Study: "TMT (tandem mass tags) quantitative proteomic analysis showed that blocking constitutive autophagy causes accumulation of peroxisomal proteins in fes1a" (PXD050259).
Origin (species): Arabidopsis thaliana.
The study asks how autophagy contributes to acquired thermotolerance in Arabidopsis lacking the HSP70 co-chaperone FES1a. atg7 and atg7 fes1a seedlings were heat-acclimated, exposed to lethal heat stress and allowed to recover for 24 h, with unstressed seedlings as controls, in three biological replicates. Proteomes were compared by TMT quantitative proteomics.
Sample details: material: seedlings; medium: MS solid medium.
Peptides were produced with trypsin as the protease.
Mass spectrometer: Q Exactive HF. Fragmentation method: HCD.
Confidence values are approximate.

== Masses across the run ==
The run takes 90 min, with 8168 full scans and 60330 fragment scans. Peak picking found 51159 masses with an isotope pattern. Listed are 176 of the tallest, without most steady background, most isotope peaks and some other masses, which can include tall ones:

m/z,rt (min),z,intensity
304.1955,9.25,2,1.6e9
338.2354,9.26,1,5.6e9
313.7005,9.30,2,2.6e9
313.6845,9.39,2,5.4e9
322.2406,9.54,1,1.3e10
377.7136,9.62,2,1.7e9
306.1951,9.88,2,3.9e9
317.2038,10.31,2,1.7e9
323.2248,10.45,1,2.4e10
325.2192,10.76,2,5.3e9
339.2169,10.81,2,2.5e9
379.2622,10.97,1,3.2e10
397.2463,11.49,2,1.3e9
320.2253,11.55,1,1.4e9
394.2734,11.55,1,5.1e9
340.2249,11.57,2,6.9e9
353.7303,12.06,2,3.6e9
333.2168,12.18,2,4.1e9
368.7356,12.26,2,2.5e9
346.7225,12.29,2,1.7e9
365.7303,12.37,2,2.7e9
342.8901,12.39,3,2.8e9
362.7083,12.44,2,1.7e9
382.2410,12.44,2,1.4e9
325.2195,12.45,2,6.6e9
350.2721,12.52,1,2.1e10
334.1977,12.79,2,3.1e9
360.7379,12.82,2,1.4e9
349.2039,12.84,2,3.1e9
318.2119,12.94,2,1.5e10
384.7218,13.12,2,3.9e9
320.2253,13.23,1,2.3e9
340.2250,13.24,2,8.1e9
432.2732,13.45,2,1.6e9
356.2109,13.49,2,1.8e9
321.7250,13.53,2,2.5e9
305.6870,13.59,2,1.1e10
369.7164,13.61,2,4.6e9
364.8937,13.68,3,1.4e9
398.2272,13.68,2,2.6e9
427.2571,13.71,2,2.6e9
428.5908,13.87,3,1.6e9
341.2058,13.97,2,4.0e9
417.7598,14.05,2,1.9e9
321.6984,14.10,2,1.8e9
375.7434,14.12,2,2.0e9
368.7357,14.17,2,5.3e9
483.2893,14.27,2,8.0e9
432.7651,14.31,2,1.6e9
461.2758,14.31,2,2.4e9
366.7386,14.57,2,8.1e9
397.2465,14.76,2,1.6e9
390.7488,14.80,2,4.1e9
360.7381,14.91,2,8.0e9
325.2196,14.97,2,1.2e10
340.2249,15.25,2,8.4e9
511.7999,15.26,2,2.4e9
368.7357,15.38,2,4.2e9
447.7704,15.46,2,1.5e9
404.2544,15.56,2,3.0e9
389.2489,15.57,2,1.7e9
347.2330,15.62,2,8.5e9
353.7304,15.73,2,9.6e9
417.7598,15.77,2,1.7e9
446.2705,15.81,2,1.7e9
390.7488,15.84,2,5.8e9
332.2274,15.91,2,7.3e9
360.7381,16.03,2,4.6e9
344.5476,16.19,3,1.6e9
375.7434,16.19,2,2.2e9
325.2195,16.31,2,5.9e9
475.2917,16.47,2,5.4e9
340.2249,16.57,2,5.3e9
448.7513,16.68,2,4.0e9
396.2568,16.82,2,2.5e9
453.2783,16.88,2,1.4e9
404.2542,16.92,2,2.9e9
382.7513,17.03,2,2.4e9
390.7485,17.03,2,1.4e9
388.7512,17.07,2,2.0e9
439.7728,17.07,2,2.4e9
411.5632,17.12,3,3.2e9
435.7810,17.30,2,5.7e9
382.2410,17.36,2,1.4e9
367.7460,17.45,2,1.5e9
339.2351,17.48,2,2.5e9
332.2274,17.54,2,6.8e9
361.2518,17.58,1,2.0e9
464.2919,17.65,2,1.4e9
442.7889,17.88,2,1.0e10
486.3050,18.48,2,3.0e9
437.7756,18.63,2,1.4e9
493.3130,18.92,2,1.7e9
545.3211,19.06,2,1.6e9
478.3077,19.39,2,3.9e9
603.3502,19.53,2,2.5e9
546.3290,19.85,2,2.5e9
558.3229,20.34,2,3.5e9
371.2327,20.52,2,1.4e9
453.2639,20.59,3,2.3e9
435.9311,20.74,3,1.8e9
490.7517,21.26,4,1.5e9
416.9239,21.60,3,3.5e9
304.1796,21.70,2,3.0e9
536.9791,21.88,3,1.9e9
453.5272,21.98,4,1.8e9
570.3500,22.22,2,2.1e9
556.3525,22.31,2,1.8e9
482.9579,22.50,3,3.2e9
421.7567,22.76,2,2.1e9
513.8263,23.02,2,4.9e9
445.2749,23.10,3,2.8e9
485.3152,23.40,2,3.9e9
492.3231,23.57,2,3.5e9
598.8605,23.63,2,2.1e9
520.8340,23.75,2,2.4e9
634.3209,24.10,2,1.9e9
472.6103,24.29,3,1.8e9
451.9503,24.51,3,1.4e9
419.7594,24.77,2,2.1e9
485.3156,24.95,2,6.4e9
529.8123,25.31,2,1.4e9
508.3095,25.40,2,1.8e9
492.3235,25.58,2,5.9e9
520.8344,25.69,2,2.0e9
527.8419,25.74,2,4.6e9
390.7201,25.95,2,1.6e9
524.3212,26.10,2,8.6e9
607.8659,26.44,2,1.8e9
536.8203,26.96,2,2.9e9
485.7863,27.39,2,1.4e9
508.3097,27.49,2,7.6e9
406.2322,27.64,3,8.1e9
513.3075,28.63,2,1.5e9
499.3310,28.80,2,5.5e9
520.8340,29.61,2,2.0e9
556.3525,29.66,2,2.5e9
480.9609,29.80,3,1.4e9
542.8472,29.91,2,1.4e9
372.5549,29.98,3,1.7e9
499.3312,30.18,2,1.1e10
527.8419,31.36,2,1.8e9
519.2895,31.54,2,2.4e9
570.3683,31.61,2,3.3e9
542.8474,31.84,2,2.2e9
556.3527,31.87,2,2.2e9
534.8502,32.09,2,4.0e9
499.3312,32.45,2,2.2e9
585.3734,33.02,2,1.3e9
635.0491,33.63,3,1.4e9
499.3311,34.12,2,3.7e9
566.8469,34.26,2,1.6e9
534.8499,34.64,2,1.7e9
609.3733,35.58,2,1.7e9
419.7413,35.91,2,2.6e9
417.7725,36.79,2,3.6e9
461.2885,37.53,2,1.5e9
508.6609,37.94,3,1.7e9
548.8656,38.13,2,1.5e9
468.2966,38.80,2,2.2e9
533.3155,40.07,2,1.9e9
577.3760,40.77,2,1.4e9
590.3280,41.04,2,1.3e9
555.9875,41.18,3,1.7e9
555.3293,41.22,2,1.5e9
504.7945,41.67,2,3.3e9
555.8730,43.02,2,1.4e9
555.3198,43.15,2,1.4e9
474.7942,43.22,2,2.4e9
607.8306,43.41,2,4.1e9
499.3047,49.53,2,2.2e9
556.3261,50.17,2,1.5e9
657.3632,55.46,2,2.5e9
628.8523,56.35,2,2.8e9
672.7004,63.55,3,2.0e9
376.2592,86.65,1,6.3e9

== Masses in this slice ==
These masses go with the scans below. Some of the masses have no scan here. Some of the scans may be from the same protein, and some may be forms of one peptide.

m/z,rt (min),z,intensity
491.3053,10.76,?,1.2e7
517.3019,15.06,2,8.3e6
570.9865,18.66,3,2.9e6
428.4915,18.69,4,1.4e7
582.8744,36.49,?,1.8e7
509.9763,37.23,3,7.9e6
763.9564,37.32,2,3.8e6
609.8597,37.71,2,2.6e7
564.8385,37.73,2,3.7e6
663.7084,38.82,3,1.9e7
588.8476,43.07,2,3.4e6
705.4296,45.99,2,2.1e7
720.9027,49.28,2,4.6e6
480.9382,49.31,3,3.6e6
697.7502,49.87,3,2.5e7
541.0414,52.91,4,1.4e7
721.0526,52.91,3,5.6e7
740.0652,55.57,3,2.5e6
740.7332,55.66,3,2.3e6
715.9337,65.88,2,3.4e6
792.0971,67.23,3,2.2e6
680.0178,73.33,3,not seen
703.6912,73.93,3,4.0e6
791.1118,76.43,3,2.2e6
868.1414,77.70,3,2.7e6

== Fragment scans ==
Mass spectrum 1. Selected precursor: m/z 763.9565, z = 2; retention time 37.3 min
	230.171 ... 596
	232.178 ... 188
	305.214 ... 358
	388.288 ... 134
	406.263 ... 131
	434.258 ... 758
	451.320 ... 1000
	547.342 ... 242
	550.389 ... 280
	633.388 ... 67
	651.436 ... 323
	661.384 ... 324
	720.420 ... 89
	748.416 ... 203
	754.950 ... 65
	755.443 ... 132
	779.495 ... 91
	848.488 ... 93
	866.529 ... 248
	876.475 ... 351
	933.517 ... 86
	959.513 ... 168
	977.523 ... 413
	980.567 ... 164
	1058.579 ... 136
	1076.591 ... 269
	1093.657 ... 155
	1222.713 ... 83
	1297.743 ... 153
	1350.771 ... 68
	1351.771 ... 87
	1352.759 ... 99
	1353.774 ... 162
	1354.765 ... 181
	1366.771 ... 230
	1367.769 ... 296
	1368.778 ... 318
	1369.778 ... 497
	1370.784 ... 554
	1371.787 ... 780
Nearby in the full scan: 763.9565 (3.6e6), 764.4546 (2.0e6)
Call: (+304.21)-ELNSQTVK(+304.21) (99%)
Source protein: Sorting nexin 2A (SNX2A, Q8L5Z7) (or a close relative)
Peak annotations: whole tag (305.21) | a1 (406.26) | b1 (434.26) | y1 (451.32) | b2 (547.34) | y2 (550.39) | a3 (633.39) | y3 (651.44) | b3 (661.38) | a4 (720.42) | b4 (748.42) | p-18(2+) (754.95) | p-17(2+) (755.44) | y4 (779.50) | y5 (866.53) | b5 (876.48) | b6-18 (959.51) | b6 (977.52) | y6 (980.57) | b7-18 (1058.58) | b7 (1076.59) | y7 (1093.66)

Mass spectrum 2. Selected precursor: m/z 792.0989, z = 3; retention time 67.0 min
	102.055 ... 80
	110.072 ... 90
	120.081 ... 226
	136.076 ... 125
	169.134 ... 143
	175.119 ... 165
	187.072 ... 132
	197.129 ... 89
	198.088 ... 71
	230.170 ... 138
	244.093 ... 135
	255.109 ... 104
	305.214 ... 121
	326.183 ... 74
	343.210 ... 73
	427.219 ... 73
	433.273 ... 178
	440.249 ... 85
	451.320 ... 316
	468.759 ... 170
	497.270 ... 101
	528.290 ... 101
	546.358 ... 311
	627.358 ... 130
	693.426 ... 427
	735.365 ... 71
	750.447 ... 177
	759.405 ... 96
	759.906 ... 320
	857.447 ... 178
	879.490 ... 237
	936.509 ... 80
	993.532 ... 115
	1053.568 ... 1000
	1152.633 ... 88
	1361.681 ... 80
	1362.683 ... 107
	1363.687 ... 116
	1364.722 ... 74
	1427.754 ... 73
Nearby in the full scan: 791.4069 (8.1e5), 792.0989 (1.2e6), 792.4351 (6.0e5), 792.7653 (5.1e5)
Call: (+304.21)-QLFGEGGASAVPVTEVGQPAR (99%)
Source protein: Sorting nexin 2A (SNX2A, Q8L5Z7)
Peak annotations: immonium E (102.06) | immonium F (120.08) | internal VP-28 (169.13) | y1 (175.12) | internal GE (187.07) | internal VP (197.13) | internal GEG (244.09) | whole tag (305.21) | y3-17 (326.18) | y3 (343.21) | internal PVTE (427.22) | b1 (433.27) | y5 (528.29) | b2 (546.36) | y6 (627.36) | b3 (693.43) | b4 (750.45) | y8 (857.45) | b5 (879.49) | b6 (936.51) | b7 (993.53) | y10 (1053.57) | y11 (1152.63) | y14-17 (1364.72)

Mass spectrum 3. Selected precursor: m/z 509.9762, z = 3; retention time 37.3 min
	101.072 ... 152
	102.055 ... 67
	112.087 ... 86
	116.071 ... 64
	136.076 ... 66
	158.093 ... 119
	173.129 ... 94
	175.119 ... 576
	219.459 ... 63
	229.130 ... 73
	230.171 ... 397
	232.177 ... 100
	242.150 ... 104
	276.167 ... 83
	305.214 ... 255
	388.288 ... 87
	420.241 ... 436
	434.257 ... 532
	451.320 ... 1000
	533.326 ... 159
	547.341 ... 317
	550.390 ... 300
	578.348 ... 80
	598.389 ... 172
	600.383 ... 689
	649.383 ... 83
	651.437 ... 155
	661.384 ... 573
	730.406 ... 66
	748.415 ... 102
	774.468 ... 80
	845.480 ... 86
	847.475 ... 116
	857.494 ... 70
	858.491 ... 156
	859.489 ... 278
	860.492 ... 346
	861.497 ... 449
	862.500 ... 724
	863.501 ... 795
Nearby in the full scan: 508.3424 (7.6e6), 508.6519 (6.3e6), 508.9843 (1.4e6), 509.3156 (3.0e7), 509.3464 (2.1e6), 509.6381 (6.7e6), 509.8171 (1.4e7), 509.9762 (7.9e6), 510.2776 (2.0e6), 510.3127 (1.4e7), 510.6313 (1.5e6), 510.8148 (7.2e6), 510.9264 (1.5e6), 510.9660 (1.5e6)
Call: (+304.21)-ELNSQTVK(+304.21) isolated at M+1 (99%)
Source protein: Sorting nexin 2A (SNX2A, Q8L5Z7) (or a close relative)
Peak annotations: immonium Q (101.07) | immonium E (102.06) | whole tag (305.21) | b1 (434.26) | y1 (451.32) | b2 (547.34) | y2 (550.39) | y3 (651.44) | b3 (661.38) | b4-18 (730.41) | b4 (748.42)

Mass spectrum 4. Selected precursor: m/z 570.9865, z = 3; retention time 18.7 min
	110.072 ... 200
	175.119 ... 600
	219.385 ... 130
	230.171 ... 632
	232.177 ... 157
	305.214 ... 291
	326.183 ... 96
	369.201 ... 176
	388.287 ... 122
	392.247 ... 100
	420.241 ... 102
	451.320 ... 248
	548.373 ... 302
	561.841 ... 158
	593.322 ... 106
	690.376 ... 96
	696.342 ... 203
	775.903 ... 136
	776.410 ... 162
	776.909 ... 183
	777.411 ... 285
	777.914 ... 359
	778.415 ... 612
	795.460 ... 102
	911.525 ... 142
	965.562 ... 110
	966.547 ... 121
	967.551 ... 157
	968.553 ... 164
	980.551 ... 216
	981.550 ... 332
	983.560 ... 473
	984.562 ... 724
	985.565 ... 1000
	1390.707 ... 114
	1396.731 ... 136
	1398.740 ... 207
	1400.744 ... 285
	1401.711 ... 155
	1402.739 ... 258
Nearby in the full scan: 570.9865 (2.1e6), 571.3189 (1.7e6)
Call: (+304.21)-DK(+304.21)YPSHAER (90%)
Source protein: a variant or close relative of RING-type E3 ubiquitin transferase (AT9943_LOCUS12894, A0A7G2ERR4)
Peak annotations: immonium H (110.07) | y1 (175.12) | whole tag (305.21) | a1 (392.25) | b1 (420.24) | y6 (696.34)

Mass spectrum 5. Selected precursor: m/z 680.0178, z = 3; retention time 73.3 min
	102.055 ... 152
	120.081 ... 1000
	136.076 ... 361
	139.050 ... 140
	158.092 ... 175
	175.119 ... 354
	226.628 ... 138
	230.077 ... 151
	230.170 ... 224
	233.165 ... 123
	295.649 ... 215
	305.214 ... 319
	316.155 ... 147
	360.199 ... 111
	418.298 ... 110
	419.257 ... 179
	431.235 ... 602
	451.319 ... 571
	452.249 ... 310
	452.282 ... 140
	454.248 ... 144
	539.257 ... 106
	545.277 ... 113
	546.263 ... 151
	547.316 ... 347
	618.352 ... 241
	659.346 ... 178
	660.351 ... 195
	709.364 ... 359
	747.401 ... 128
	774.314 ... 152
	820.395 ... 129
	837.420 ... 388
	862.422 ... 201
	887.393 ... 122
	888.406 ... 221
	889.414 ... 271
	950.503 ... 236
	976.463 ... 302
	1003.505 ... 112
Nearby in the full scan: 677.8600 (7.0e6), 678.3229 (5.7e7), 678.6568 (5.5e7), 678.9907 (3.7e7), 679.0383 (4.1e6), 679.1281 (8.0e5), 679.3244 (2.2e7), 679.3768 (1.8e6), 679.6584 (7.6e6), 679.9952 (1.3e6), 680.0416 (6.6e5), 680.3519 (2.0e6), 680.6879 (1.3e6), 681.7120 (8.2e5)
Call: none found

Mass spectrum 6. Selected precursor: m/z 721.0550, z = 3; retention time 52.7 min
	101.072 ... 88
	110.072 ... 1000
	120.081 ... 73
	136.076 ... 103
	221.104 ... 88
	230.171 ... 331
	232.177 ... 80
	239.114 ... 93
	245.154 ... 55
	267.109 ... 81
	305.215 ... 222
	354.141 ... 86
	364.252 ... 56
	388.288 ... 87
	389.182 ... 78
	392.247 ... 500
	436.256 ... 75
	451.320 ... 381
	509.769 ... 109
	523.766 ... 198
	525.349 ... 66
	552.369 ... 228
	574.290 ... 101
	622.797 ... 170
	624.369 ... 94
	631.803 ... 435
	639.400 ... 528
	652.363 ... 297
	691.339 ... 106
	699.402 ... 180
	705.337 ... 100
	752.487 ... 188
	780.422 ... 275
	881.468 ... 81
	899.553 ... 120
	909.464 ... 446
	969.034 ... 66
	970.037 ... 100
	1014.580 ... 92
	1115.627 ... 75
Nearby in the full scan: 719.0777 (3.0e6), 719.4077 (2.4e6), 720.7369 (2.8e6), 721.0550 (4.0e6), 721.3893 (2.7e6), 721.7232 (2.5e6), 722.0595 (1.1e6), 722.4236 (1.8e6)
Call: (+304.21)-SPYQEHTDFLSTK(+304.21) (99%)
Source protein: Small ribosomal subunit protein uS5y/uS5u/uS5v (RPS2B, Q93VB8) (or a close relative)
Peak annotations: immonium Q (101.07) | immonium H (110.07) | immonium F (120.08) | immonium Y (136.08) | internal HT-18 (221.10) | internal HT (239.11) | internal EH (267.11) | whole tag (305.22) | internal HTD (354.14) | a1 (364.25) | internal PYQ (389.18) | b1 (392.25) | y1 (451.32) | b6(2+) (523.77) | y2 (552.37) | b7(2+) (574.29) | b8-18(2+) (622.80) | a3 (624.37) | b8(2+) (631.80) | y3 (639.40) | b3 (652.36) | b9(2+) (705.34) | y4 (752.49) | b4 (780.42) | a5 (881.47) | y5 (899.55) | b5 (909.46) | y6 (1014.58) | y7 (1115.63)

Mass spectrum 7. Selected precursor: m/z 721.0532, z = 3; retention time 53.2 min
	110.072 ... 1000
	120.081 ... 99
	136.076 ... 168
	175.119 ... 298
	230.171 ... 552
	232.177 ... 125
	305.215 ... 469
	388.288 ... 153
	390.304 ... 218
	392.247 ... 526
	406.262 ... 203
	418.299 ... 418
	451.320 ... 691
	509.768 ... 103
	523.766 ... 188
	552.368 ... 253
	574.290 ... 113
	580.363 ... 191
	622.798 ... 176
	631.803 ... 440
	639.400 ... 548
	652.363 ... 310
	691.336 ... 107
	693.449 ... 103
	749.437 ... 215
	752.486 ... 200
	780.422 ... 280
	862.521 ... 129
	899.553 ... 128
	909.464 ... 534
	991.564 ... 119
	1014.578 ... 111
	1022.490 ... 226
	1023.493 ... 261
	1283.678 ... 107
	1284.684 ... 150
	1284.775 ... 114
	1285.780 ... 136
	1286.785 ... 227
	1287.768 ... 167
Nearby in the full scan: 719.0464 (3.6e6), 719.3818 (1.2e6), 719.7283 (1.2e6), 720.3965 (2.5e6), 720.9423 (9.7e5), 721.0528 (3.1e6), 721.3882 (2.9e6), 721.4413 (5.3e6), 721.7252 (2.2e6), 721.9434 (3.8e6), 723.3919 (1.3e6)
The same precursor as scan 6. Recurring here: that scan's b7(2+), b8(2+), y1, y2, y3, y4, y5 and y6.
Call: (+304.21)-SPYQEHTDFLSTK(+304.21) (99%)
Source protein: Small ribosomal subunit protein uS5y/uS5u/uS5v (RPS2B, Q93VB8) (or a close relative)
Peak annotations: immonium H (110.07) | immonium F (120.08) | immonium Y (136.08) | whole tag (305.22) | b1 (392.25) | y1 (451.32) | b6(2+) (523.77) | y2 (552.37) | b7(2+) (574.29) | b8-18(2+) (622.80) | b8(2+) (631.80) | y3 (639.40) | b3 (652.36) | y4 (752.49) | b4 (780.42) | y5 (899.55) | b5 (909.46) | y6 (1014.58)

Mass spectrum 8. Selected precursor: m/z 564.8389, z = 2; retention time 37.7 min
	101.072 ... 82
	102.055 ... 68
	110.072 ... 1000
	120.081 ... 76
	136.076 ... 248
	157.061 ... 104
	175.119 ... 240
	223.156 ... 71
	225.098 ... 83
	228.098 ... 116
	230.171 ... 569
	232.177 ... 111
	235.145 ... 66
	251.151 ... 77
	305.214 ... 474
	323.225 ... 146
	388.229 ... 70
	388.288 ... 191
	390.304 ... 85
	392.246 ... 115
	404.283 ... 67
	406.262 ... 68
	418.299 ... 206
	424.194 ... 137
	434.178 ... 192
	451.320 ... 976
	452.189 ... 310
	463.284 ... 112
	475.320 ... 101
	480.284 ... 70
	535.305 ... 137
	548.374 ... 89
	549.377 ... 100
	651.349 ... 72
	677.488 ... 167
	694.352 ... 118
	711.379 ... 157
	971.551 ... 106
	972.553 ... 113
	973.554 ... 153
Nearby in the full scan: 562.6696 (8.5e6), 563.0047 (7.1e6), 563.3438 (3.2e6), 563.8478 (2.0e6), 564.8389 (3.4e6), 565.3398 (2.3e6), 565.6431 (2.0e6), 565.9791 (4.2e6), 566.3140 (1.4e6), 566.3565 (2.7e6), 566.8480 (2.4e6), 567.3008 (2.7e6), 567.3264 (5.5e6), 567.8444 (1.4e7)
Call: (+304.21)-LPPEVNR (75%) / anything else (25%)
Source protein: Splicing factor 3B subunit 6-like protein (At5g12190, Q9FMP4), if the peptide is right
Peak annotations: immonium E (102.06) | y1 (175.12) | whole tag (305.21) | y3 (388.23) | a1 (390.30) | b1 (418.30) | y6-17 (694.35) | y6 (711.38)

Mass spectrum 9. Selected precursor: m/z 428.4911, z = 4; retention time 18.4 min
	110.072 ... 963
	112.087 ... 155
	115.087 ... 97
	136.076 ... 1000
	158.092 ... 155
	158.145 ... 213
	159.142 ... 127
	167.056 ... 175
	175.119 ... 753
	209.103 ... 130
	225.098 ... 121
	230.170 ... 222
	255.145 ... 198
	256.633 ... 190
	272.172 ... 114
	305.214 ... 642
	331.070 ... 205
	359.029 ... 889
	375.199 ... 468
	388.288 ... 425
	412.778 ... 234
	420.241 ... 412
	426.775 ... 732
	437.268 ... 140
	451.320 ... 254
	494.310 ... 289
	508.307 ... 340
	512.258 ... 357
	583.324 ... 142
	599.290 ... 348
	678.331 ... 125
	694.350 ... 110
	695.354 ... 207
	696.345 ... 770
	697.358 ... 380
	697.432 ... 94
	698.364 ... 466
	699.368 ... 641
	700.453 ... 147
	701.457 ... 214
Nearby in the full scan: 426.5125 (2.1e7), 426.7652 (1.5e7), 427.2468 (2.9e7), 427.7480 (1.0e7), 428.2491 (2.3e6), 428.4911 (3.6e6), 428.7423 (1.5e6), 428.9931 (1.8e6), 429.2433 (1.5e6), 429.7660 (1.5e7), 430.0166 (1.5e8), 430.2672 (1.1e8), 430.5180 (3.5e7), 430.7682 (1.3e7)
Same neutral mass as scan 4, at another charge and at about the same time. The peaks in common include that scan's b1, y1 and y6.
Call: (+304.21)-DK(+304.21)YPSHAER (99%)
Source protein: a variant or close relative of RING-type E3 ubiquitin transferase (AT9943_LOCUS12894, A0A7G2ERR4)
Peak annotations: immonium H (110.07) | immonium R-17 (112.09) | immonium Y (136.08) | y1-17 (158.09) | y1 (175.12) | internal HA (209.10) | internal SH (225.10) | y4(2+) (256.63) | whole tag (305.21) | y3 (375.20) | b1 (420.24) | b2(2+) (426.78) | b3(2+) (508.31) | y4 (512.26) | y5 (599.29) | y6-18 (678.33) | y6 (696.35)

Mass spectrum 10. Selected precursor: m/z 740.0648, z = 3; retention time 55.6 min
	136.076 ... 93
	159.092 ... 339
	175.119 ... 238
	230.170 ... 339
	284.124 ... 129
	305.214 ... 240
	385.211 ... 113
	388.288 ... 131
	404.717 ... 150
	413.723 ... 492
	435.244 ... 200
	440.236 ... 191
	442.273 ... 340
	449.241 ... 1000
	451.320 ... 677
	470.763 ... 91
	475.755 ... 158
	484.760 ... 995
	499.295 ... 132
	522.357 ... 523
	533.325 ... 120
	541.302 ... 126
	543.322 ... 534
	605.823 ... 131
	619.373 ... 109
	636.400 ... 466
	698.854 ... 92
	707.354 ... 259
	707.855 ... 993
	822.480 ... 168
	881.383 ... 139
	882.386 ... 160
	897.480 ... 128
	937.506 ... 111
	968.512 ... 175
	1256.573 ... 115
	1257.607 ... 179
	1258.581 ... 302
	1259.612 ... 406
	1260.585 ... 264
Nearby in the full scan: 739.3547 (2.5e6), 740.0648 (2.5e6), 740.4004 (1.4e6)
Call: (+304.21)-HTPEGAALEADWNAK(+304.21) (99%)
Source protein: Transketolase-2, chloroplastic (TKL-2, F4IW47)
Peak annotations: immonium W (159.09) | internal PEG (284.12) | whole tag (305.21) | b4(2+) (385.21) | b5-18(2+) (404.72) | b5(2+) (413.72) | b6-18(2+) (440.24) | b1 (442.27) | b6(2+) (449.24) | y1 (451.32) | b7-18(2+) (475.76) | b7(2+) (484.76) | y2 (522.36) | b8(2+) (541.30) | b2 (543.32) | b9(2+) (605.82) | y3-17 (619.37) | y3 (636.40) | b11(2+) (698.85) | y4 (822.48) | b6 (897.48) | y5 (937.51) | b7 (968.51)

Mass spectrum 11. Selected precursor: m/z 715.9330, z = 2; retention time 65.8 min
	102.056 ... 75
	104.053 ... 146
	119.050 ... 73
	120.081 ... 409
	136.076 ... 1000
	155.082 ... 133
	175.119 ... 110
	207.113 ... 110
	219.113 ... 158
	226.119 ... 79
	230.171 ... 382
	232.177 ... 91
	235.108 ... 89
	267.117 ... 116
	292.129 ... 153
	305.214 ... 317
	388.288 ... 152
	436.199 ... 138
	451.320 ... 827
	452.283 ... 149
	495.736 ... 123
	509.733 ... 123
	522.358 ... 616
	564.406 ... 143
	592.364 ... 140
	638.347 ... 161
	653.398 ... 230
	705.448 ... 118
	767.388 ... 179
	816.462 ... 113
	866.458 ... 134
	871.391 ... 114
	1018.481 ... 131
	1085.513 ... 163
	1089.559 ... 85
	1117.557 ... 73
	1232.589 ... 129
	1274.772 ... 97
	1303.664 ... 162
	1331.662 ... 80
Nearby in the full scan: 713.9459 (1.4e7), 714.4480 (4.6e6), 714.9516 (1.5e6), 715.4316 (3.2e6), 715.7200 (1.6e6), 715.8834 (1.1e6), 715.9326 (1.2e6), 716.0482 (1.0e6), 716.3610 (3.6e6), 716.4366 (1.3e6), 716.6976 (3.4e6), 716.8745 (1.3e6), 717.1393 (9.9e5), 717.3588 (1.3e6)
Call: no peptide assigned

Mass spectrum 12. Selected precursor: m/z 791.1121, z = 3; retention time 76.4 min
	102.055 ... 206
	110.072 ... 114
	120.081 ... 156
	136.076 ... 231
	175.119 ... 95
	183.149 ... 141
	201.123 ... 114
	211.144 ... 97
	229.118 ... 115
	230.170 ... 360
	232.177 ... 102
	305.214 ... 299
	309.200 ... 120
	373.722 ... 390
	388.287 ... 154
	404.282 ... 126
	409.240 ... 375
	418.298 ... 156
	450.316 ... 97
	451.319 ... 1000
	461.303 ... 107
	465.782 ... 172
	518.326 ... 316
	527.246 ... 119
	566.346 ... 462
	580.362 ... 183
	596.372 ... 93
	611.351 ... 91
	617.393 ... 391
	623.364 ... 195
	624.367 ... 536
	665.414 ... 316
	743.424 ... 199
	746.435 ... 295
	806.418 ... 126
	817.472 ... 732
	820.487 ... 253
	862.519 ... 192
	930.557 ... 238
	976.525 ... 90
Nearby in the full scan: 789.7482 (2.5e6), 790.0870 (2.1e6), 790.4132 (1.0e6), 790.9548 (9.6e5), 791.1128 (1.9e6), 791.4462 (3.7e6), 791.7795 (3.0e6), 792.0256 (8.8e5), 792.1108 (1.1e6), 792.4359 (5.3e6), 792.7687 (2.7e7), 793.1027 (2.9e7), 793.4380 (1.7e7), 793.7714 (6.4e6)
Call: (+304.21)-AAAVEAIVTSSDSSLVDK(+304.21) (90%)
Source protein: Transketolase-2, chloroplastic (TKL-2, F4IW47)
Peak annotations: immonium E (102.06) | whole tag (305.21) | y1 (451.32) | b3 (518.33) | y2 (566.35) | b4 (617.39) | y3 (665.41) | b5 (746.44) | b6 (817.47) | b7 (930.56)

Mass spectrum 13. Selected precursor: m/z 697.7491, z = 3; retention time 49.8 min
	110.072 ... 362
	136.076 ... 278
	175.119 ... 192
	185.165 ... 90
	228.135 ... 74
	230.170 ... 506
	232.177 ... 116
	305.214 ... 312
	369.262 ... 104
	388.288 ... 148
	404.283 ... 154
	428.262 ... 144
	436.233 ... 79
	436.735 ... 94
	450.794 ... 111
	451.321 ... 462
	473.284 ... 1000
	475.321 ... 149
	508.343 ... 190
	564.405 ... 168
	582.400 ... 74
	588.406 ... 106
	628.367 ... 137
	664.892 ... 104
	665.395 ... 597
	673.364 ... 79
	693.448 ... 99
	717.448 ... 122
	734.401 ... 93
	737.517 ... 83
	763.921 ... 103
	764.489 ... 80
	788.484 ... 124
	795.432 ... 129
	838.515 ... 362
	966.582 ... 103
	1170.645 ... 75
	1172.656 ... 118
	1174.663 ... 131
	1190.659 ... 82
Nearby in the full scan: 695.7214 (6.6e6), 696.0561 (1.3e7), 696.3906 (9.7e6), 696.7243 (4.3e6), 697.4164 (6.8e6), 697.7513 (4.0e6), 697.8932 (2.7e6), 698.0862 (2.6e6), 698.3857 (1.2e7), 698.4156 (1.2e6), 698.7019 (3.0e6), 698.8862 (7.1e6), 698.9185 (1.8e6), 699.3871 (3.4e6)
Call: (+304.21)-K(+304.21)YPEEAAELK(+304.21) isolated at M+1 (99%)
Source protein: Transketolase-2, chloroplastic (TKL-2, F4IW47)
Peak annotations: immonium Y (136.08) | whole tag (305.21) | b1(2+) (369.26) | b2(2+) (450.79) | y1 (451.32) | y2 (564.41) | b5(2+) (628.37) | y3 (693.45) | b1 (737.52) | b8(2+) (763.92) | y4 (764.49) | y8-18 (1172.66) | y8 (1190.66)

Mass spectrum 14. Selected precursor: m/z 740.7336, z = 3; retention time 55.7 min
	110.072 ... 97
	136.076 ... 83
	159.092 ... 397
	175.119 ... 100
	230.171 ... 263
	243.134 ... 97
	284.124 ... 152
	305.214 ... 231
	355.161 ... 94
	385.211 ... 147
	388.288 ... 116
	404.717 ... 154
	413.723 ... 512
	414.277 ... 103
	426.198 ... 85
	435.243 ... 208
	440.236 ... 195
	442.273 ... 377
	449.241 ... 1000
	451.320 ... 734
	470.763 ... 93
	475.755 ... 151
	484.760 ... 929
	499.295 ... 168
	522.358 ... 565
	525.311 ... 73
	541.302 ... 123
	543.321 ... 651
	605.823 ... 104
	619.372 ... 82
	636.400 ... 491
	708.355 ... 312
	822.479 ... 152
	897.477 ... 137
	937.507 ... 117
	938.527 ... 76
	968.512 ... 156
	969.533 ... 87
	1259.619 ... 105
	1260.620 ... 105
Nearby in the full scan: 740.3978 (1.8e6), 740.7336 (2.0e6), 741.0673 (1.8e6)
Call: (+304.21)-HTPEGAALEADWNAK(+304.21) isolated at M+2 (99%)
Source protein: Transketolase-2, chloroplastic (TKL-2, F4IW47)
Peak annotations: immonium H (110.07) | immonium W (159.09) | internal LE (243.13) | internal PEG (284.12) | whole tag (305.21) | internal PEGA (355.16) | b4(2+) (385.21) | b5-18(2+) (404.72) | b5(2+) (413.72) | a1 (414.28) | internal PEGAA (426.20) | b6-18(2+) (440.24) | b1 (442.27) | b6(2+) (449.24) | y1 (451.32) | b7-18(2+) (475.76) | b7(2+) (484.76) | y2 (522.36) | b2-18 (525.31) | b8(2+) (541.30) | b2 (543.32) | b9(2+) (605.82) | y3-17 (619.37) | y3 (636.40) | y4 (822.48) | b6 (897.48) | y5 (937.51) | b7 (968.51)

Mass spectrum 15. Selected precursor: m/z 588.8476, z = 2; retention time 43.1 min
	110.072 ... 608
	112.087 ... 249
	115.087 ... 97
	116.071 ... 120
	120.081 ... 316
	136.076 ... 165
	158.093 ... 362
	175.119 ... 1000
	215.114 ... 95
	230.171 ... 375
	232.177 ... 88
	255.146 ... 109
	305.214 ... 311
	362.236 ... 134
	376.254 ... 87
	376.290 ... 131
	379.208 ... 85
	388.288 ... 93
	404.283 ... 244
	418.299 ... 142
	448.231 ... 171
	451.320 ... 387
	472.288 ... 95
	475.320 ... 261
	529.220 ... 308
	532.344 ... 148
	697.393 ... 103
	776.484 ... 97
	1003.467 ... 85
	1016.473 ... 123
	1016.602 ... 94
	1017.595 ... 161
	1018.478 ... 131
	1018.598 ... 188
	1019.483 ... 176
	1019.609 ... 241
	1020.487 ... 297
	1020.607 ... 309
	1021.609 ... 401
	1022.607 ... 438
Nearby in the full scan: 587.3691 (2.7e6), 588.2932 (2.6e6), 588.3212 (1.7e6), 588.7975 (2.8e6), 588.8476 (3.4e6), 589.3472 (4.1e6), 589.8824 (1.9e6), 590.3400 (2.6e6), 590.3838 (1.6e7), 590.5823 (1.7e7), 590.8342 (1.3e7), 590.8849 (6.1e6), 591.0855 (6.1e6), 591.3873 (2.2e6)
Call: (+304.21)-SAIESLPR (45%) / anything else (55%)
Source protein: RING-type E3 ubiquitin transferase (AT9943_LOCUS12894, A0A7G2ERR4) (or a close relative), if the peptide is right
Peak annotations: immonium R-17 (112.09) | y1-17 (158.09) | y1 (175.12) | y2-17 (255.15) | whole tag (305.21) | y4 (472.29) | y6-17 (697.39)

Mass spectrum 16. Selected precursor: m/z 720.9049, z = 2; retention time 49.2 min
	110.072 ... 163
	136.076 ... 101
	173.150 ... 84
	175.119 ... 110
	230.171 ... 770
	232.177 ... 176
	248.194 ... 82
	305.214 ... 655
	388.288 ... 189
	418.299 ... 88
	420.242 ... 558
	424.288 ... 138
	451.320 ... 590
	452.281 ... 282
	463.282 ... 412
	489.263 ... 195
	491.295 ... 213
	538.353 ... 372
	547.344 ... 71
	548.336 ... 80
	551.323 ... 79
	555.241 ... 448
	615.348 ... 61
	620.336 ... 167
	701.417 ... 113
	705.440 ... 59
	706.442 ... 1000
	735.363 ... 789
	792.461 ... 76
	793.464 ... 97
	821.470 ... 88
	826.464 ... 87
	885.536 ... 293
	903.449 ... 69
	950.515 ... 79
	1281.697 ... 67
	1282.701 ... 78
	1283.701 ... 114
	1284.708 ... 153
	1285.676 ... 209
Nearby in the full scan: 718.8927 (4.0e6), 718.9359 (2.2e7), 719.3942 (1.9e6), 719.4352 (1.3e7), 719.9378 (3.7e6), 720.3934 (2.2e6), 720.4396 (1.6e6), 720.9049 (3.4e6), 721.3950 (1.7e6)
Call: (+304.21)-WEDPASK(+304.21) (99%)
Source protein: Isoamylase 2, chloroplastic (ISA2, Q8L735)
Peak annotations: whole tag (305.21) | y1 (451.32) | b1 (491.30) | y2 (538.35) | b2 (620.34) | y4 (706.44) | b3 (735.36) | y5 (821.47) | b5 (903.45) | y6 (950.52)

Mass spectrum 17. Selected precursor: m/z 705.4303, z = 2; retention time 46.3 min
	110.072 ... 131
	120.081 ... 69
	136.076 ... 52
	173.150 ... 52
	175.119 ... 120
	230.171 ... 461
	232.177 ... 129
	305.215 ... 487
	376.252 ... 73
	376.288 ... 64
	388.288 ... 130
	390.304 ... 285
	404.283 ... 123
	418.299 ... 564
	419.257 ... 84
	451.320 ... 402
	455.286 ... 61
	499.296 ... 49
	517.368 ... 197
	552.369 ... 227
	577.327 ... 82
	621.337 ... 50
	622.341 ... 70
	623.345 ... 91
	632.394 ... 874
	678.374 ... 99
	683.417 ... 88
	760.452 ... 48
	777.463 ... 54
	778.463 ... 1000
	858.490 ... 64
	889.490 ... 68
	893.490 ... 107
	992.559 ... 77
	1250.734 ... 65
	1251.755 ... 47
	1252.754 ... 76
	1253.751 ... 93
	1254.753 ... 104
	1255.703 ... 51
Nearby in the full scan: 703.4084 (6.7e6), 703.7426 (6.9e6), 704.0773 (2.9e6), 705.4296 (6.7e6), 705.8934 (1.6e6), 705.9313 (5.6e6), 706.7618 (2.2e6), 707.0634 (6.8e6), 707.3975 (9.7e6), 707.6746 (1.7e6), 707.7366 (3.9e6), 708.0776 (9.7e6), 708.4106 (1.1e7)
Call: (+304.21)-IVDPETK(+304.21) (95%)
Source protein: 3-ketoacyl-CoA thiolase 5, peroxisomal (KAT5, Q570C8)
Peak annotations: whole tag (305.22) | a1 (390.30) | b1 (418.30) | y1 (451.32) | b2 (517.37) | y2 (552.37) | b3 (632.39) | y4-18 (760.45) | y4 (778.46) | b5 (858.49) | y5 (893.49) | y6 (992.56)

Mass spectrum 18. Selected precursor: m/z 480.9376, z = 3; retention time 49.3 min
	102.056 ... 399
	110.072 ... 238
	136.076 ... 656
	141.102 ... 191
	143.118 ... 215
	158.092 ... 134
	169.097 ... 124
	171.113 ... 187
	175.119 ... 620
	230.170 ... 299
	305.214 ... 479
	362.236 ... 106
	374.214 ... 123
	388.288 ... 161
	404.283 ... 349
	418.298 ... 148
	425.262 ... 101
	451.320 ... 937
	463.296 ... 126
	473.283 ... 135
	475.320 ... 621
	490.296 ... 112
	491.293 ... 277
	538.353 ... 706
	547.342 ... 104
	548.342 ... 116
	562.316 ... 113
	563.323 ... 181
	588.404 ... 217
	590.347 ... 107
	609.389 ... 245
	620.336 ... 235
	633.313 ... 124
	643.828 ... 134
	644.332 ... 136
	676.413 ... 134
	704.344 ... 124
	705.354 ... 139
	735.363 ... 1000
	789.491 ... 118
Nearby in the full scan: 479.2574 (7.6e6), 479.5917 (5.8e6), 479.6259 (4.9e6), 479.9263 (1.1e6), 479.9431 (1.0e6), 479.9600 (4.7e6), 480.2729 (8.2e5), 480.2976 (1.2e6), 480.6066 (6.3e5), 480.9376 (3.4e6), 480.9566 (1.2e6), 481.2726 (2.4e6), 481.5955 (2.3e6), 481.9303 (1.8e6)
The same neutral mass as scan 16, in a different charge state and at about the same time. The peaks in common include scan 16's b1, b2, b3, y1 and y2.
Call: (+304.21)-WEDPASK(+304.21) (99%)
Source protein: Isoamylase 2, chloroplastic (ISA2, Q8L735)
Peak annotations: immonium E (102.06) | whole tag (305.21) | y1 (451.32) | a1 (463.30) | b1 (491.29) | y2 (538.35) | y3 (609.39) | b2 (620.34) | b3 (735.36)

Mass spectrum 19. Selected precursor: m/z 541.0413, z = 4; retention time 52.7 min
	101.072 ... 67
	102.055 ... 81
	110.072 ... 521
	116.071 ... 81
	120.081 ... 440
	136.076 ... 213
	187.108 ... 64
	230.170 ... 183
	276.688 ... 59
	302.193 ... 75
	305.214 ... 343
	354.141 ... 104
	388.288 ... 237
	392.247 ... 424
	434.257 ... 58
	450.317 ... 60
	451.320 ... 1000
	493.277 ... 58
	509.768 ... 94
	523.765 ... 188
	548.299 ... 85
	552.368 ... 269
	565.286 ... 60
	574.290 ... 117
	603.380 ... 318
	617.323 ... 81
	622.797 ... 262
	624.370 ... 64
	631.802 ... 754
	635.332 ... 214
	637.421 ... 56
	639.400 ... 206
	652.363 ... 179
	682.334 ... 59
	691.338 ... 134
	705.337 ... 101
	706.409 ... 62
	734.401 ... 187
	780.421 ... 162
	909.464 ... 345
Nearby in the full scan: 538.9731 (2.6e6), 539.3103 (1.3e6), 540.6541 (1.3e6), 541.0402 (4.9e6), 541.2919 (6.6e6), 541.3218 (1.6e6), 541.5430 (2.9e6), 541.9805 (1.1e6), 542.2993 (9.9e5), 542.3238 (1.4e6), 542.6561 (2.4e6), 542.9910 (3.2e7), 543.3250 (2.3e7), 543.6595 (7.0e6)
The same neutral mass as scan 7, in a different charge state and at about the same time. The peaks in common include scan 7's b4, b5, b6(2+), b7(2+), b8(2+), y1, y2 and y3.
Call: (+304.21)-SPYQEHTDFLSTK(+304.21) (99%)
Source protein: Small ribosomal subunit protein uS5y/uS5u/uS5v (RPS2B, Q93VB8) (or a close relative)
Peak annotations: immonium Q (101.07) | immonium E (102.06) | immonium H (110.07) | immonium F (120.08) | immonium Y (136.08) | y2(2+) (276.69) | whole tag (305.21) | internal HTD (354.14) | b1 (392.25) | y1 (451.32) | b6(2+) (523.77) | y2 (552.37) | b7-18(2+) (565.29) | b7(2+) (574.29) | b8-18(2+) (622.80) | a3 (624.37) | b8(2+) (631.80) | y3 (639.40) | b3 (652.36) | b9(2+) (705.34) | b4 (780.42) | b5 (909.46)

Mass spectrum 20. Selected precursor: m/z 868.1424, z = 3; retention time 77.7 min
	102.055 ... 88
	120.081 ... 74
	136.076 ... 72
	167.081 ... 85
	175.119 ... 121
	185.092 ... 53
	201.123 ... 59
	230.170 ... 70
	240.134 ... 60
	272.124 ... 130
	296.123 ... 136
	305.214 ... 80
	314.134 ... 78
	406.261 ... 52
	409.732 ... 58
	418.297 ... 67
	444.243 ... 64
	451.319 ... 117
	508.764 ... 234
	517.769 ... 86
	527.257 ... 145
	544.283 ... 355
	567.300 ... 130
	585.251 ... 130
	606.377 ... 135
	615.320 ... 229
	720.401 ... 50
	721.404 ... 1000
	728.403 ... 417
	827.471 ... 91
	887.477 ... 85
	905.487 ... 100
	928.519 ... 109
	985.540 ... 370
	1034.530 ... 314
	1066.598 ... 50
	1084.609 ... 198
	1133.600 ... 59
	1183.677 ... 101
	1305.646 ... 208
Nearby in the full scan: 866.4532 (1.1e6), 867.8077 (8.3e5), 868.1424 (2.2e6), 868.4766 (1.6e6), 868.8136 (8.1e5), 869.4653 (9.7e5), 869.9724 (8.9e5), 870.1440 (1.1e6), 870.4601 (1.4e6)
Call: (+304.21)-TSLDPSEVGDIVVGTVIAPGSQR isolated at M+1 (99%)
Source protein: 3-ketoacyl-CoA thiolase 5, peroxisomal (KAT5, Q570C8)
Peak annotations: immonium E (102.06) | internal PS-18 (167.08) | y1 (175.12) | internal PS (185.09) | internal SL (201.12) | internal VGD (272.12) | internal PSE-18 (296.12) | whole tag (305.21) | internal PSE (314.13) | b1 (406.26) | y5-17 (527.26) | y5 (544.28) | internal PSEVGD (585.25) | b3 (606.38) | y6 (615.32) | b4 (721.40) | y7 (728.40) | y8 (827.47) | b6-18 (887.48) | b6 (905.49) | y9 (928.52) | y10 (985.54) | b7 (1034.53) | y11-18 (1066.60) | y11 (1084.61) | b8 (1133.60) | y12 (1183.68) | b10 (1305.65)

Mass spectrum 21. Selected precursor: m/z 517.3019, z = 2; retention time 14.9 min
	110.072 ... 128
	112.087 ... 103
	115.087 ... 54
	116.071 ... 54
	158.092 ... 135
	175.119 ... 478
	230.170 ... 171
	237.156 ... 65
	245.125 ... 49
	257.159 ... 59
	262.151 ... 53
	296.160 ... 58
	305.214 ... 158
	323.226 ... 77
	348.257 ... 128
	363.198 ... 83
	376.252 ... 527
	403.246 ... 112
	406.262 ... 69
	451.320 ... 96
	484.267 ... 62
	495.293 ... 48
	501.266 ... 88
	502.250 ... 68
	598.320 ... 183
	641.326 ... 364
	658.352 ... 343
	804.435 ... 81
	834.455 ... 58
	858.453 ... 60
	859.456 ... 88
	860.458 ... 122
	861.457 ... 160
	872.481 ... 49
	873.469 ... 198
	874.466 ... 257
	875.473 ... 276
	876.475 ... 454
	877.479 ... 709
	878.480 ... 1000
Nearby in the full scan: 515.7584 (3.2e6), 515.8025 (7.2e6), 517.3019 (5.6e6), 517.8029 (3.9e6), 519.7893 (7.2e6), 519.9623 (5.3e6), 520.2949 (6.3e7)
Call: (+304.21)-APPTTSR (98%)
Source protein: Uncharacterized protein T24C20_80 (T24C20_80, Q9STR8)
Peak annotations: immonium R-17 (112.09) | y1-17 (158.09) | y1 (175.12) | y2-17 (245.13) | y2 (262.15) | internal PPT (296.16) | whole tag (305.21) | a1 (348.26) | y3 (363.20) | b1 (376.25) | y6-17 (641.33) | y6 (658.35)

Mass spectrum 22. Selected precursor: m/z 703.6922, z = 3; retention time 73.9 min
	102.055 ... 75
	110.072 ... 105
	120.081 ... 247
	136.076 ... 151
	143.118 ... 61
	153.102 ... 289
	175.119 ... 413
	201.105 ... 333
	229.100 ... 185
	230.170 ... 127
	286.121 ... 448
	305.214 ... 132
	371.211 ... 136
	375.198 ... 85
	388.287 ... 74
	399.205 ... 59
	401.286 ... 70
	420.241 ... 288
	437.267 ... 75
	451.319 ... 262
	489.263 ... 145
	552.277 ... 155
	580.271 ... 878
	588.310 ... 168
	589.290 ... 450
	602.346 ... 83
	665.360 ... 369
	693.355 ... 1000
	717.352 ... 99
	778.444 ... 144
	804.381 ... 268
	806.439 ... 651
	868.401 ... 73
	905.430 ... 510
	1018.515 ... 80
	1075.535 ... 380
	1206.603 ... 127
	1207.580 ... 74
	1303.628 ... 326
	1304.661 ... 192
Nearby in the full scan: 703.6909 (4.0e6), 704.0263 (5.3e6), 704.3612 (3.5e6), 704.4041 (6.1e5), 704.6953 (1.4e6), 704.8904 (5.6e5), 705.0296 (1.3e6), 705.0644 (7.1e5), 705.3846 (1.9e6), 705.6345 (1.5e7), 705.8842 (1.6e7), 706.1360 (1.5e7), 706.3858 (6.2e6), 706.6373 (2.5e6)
Call: (+304.21)-DC(+57.02)LLPMGITSENVAER (99%)
Source protein: 3-ketoacyl-CoA thiolase 5, peroxisomal (KAT5, Q570C8)
Peak annotations: immonium E (102.06) | y1 (175.12) | internal PM-28 (201.11) | internal PM (229.10) | internal PMG (286.12) | whole tag (305.21) | y3 (375.20) | internal LPMG (399.21) | b1 (420.24) | a2 (552.28) | b2 (580.27) | y5 (588.31) | a3 (665.36) | b3 (693.36) | y6 (717.35) | a4 (778.44) | y7 (804.38) | b4 (806.44) | y8 (905.43) | y9 (1018.52) | y10 (1075.54) | y12 (1303.63)

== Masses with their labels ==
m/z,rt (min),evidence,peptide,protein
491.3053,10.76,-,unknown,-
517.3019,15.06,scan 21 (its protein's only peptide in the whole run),(+304.21)-APPTTSR,Uncharacterized protein T24C20_80 (Q9STR8) (rests on one peptide)
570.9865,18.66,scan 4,(+304.21)-DK(+304.21)YPSHAER,a variant or close relative of RING-type E3 ubiquitin transferase (A0A7G2ERR4)
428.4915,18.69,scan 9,(+304.21)-DK(+304.21)YPSHAER,a variant or close relative of RING-type E3 ubiquitin transferase (A0A7G2ERR4)
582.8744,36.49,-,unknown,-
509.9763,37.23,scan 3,(+304.21)-ELNSQTVK(+304.21) isolated at M+1,SNX2A (or a close relative)
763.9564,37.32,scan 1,(+304.21)-ELNSQTVK(+304.21),SNX2A (or a close relative)
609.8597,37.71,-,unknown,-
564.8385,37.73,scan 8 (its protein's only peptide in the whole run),(+304.21)-LPPEVNR (uncertain),"At5g12190, if the peptide is right (rests on one peptide)"
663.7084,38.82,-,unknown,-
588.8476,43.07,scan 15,(+304.21)-SAIESLPR (only a guess),"RING-type E3 ubiquitin transferase (A0A7G2ERR4) (or a close relative), if the peptide is right"
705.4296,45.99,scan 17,(+304.21)-IVDPETK(+304.21),KAT5
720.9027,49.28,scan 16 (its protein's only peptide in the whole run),(+304.21)-WEDPASK(+304.21),ISA2 (rests on one peptide)
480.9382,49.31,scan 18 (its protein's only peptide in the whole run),(+304.21)-WEDPASK(+304.21),ISA2 (rests on one peptide)
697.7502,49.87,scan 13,(+304.21)-K(+304.21)YPEEAAELK(+304.21) isolated at M+1,TKL-2
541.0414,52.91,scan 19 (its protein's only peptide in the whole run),(+304.21)-SPYQEHTDFLSTK(+304.21),RPS2B (or a close relative) (rests on one peptide)
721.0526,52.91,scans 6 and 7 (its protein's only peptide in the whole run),(+304.21)-SPYQEHTDFLSTK(+304.21),RPS2B (or a close relative) (rests on one peptide)
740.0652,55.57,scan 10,(+304.21)-HTPEGAALEADWNAK(+304.21),TKL-2
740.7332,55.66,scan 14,(+304.21)-HTPEGAALEADWNAK(+304.21) isolated at M+2,TKL-2
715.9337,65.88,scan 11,unknown,-
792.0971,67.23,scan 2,(+304.21)-QLFGEGGASAVPVTEVGQPAR,SNX2A
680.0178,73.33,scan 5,unknown,-
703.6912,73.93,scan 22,(+304.21)-DC(+57.02)LLPMGITSENVAER,KAT5
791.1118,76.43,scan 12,(+304.21)-AAAVEAIVTSSDSSLVDK(+304.21),TKL-2
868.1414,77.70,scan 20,(+304.21)-TSLDPSEVGDIVVGTVIAPGSQR isolated at M+1,KAT5

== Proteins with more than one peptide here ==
- Scans 1, 2 and 3: 2 peptides of Sorting nexin 2A (SNX2A, Q8L5Z7). These scans cover residues 299-319 and 434-441 of its 587 residues. 1 of the peptides could also come from a close relative.
- Scans 10, 12, 13 and 14: 3 peptides of Transketolase-2, chloroplastic (TKL-2, F4IW47). These scans cover residues 66-83, 376-390 and 397-406 of its 741 residues.
- Scans 17, 20 and 22: 3 peptides of 3-ketoacyl-CoA thiolase 5, peroxisomal (KAT5, Q570C8). These scans cover residues 89-111, 192-207 and 246-252 of its 457 residues.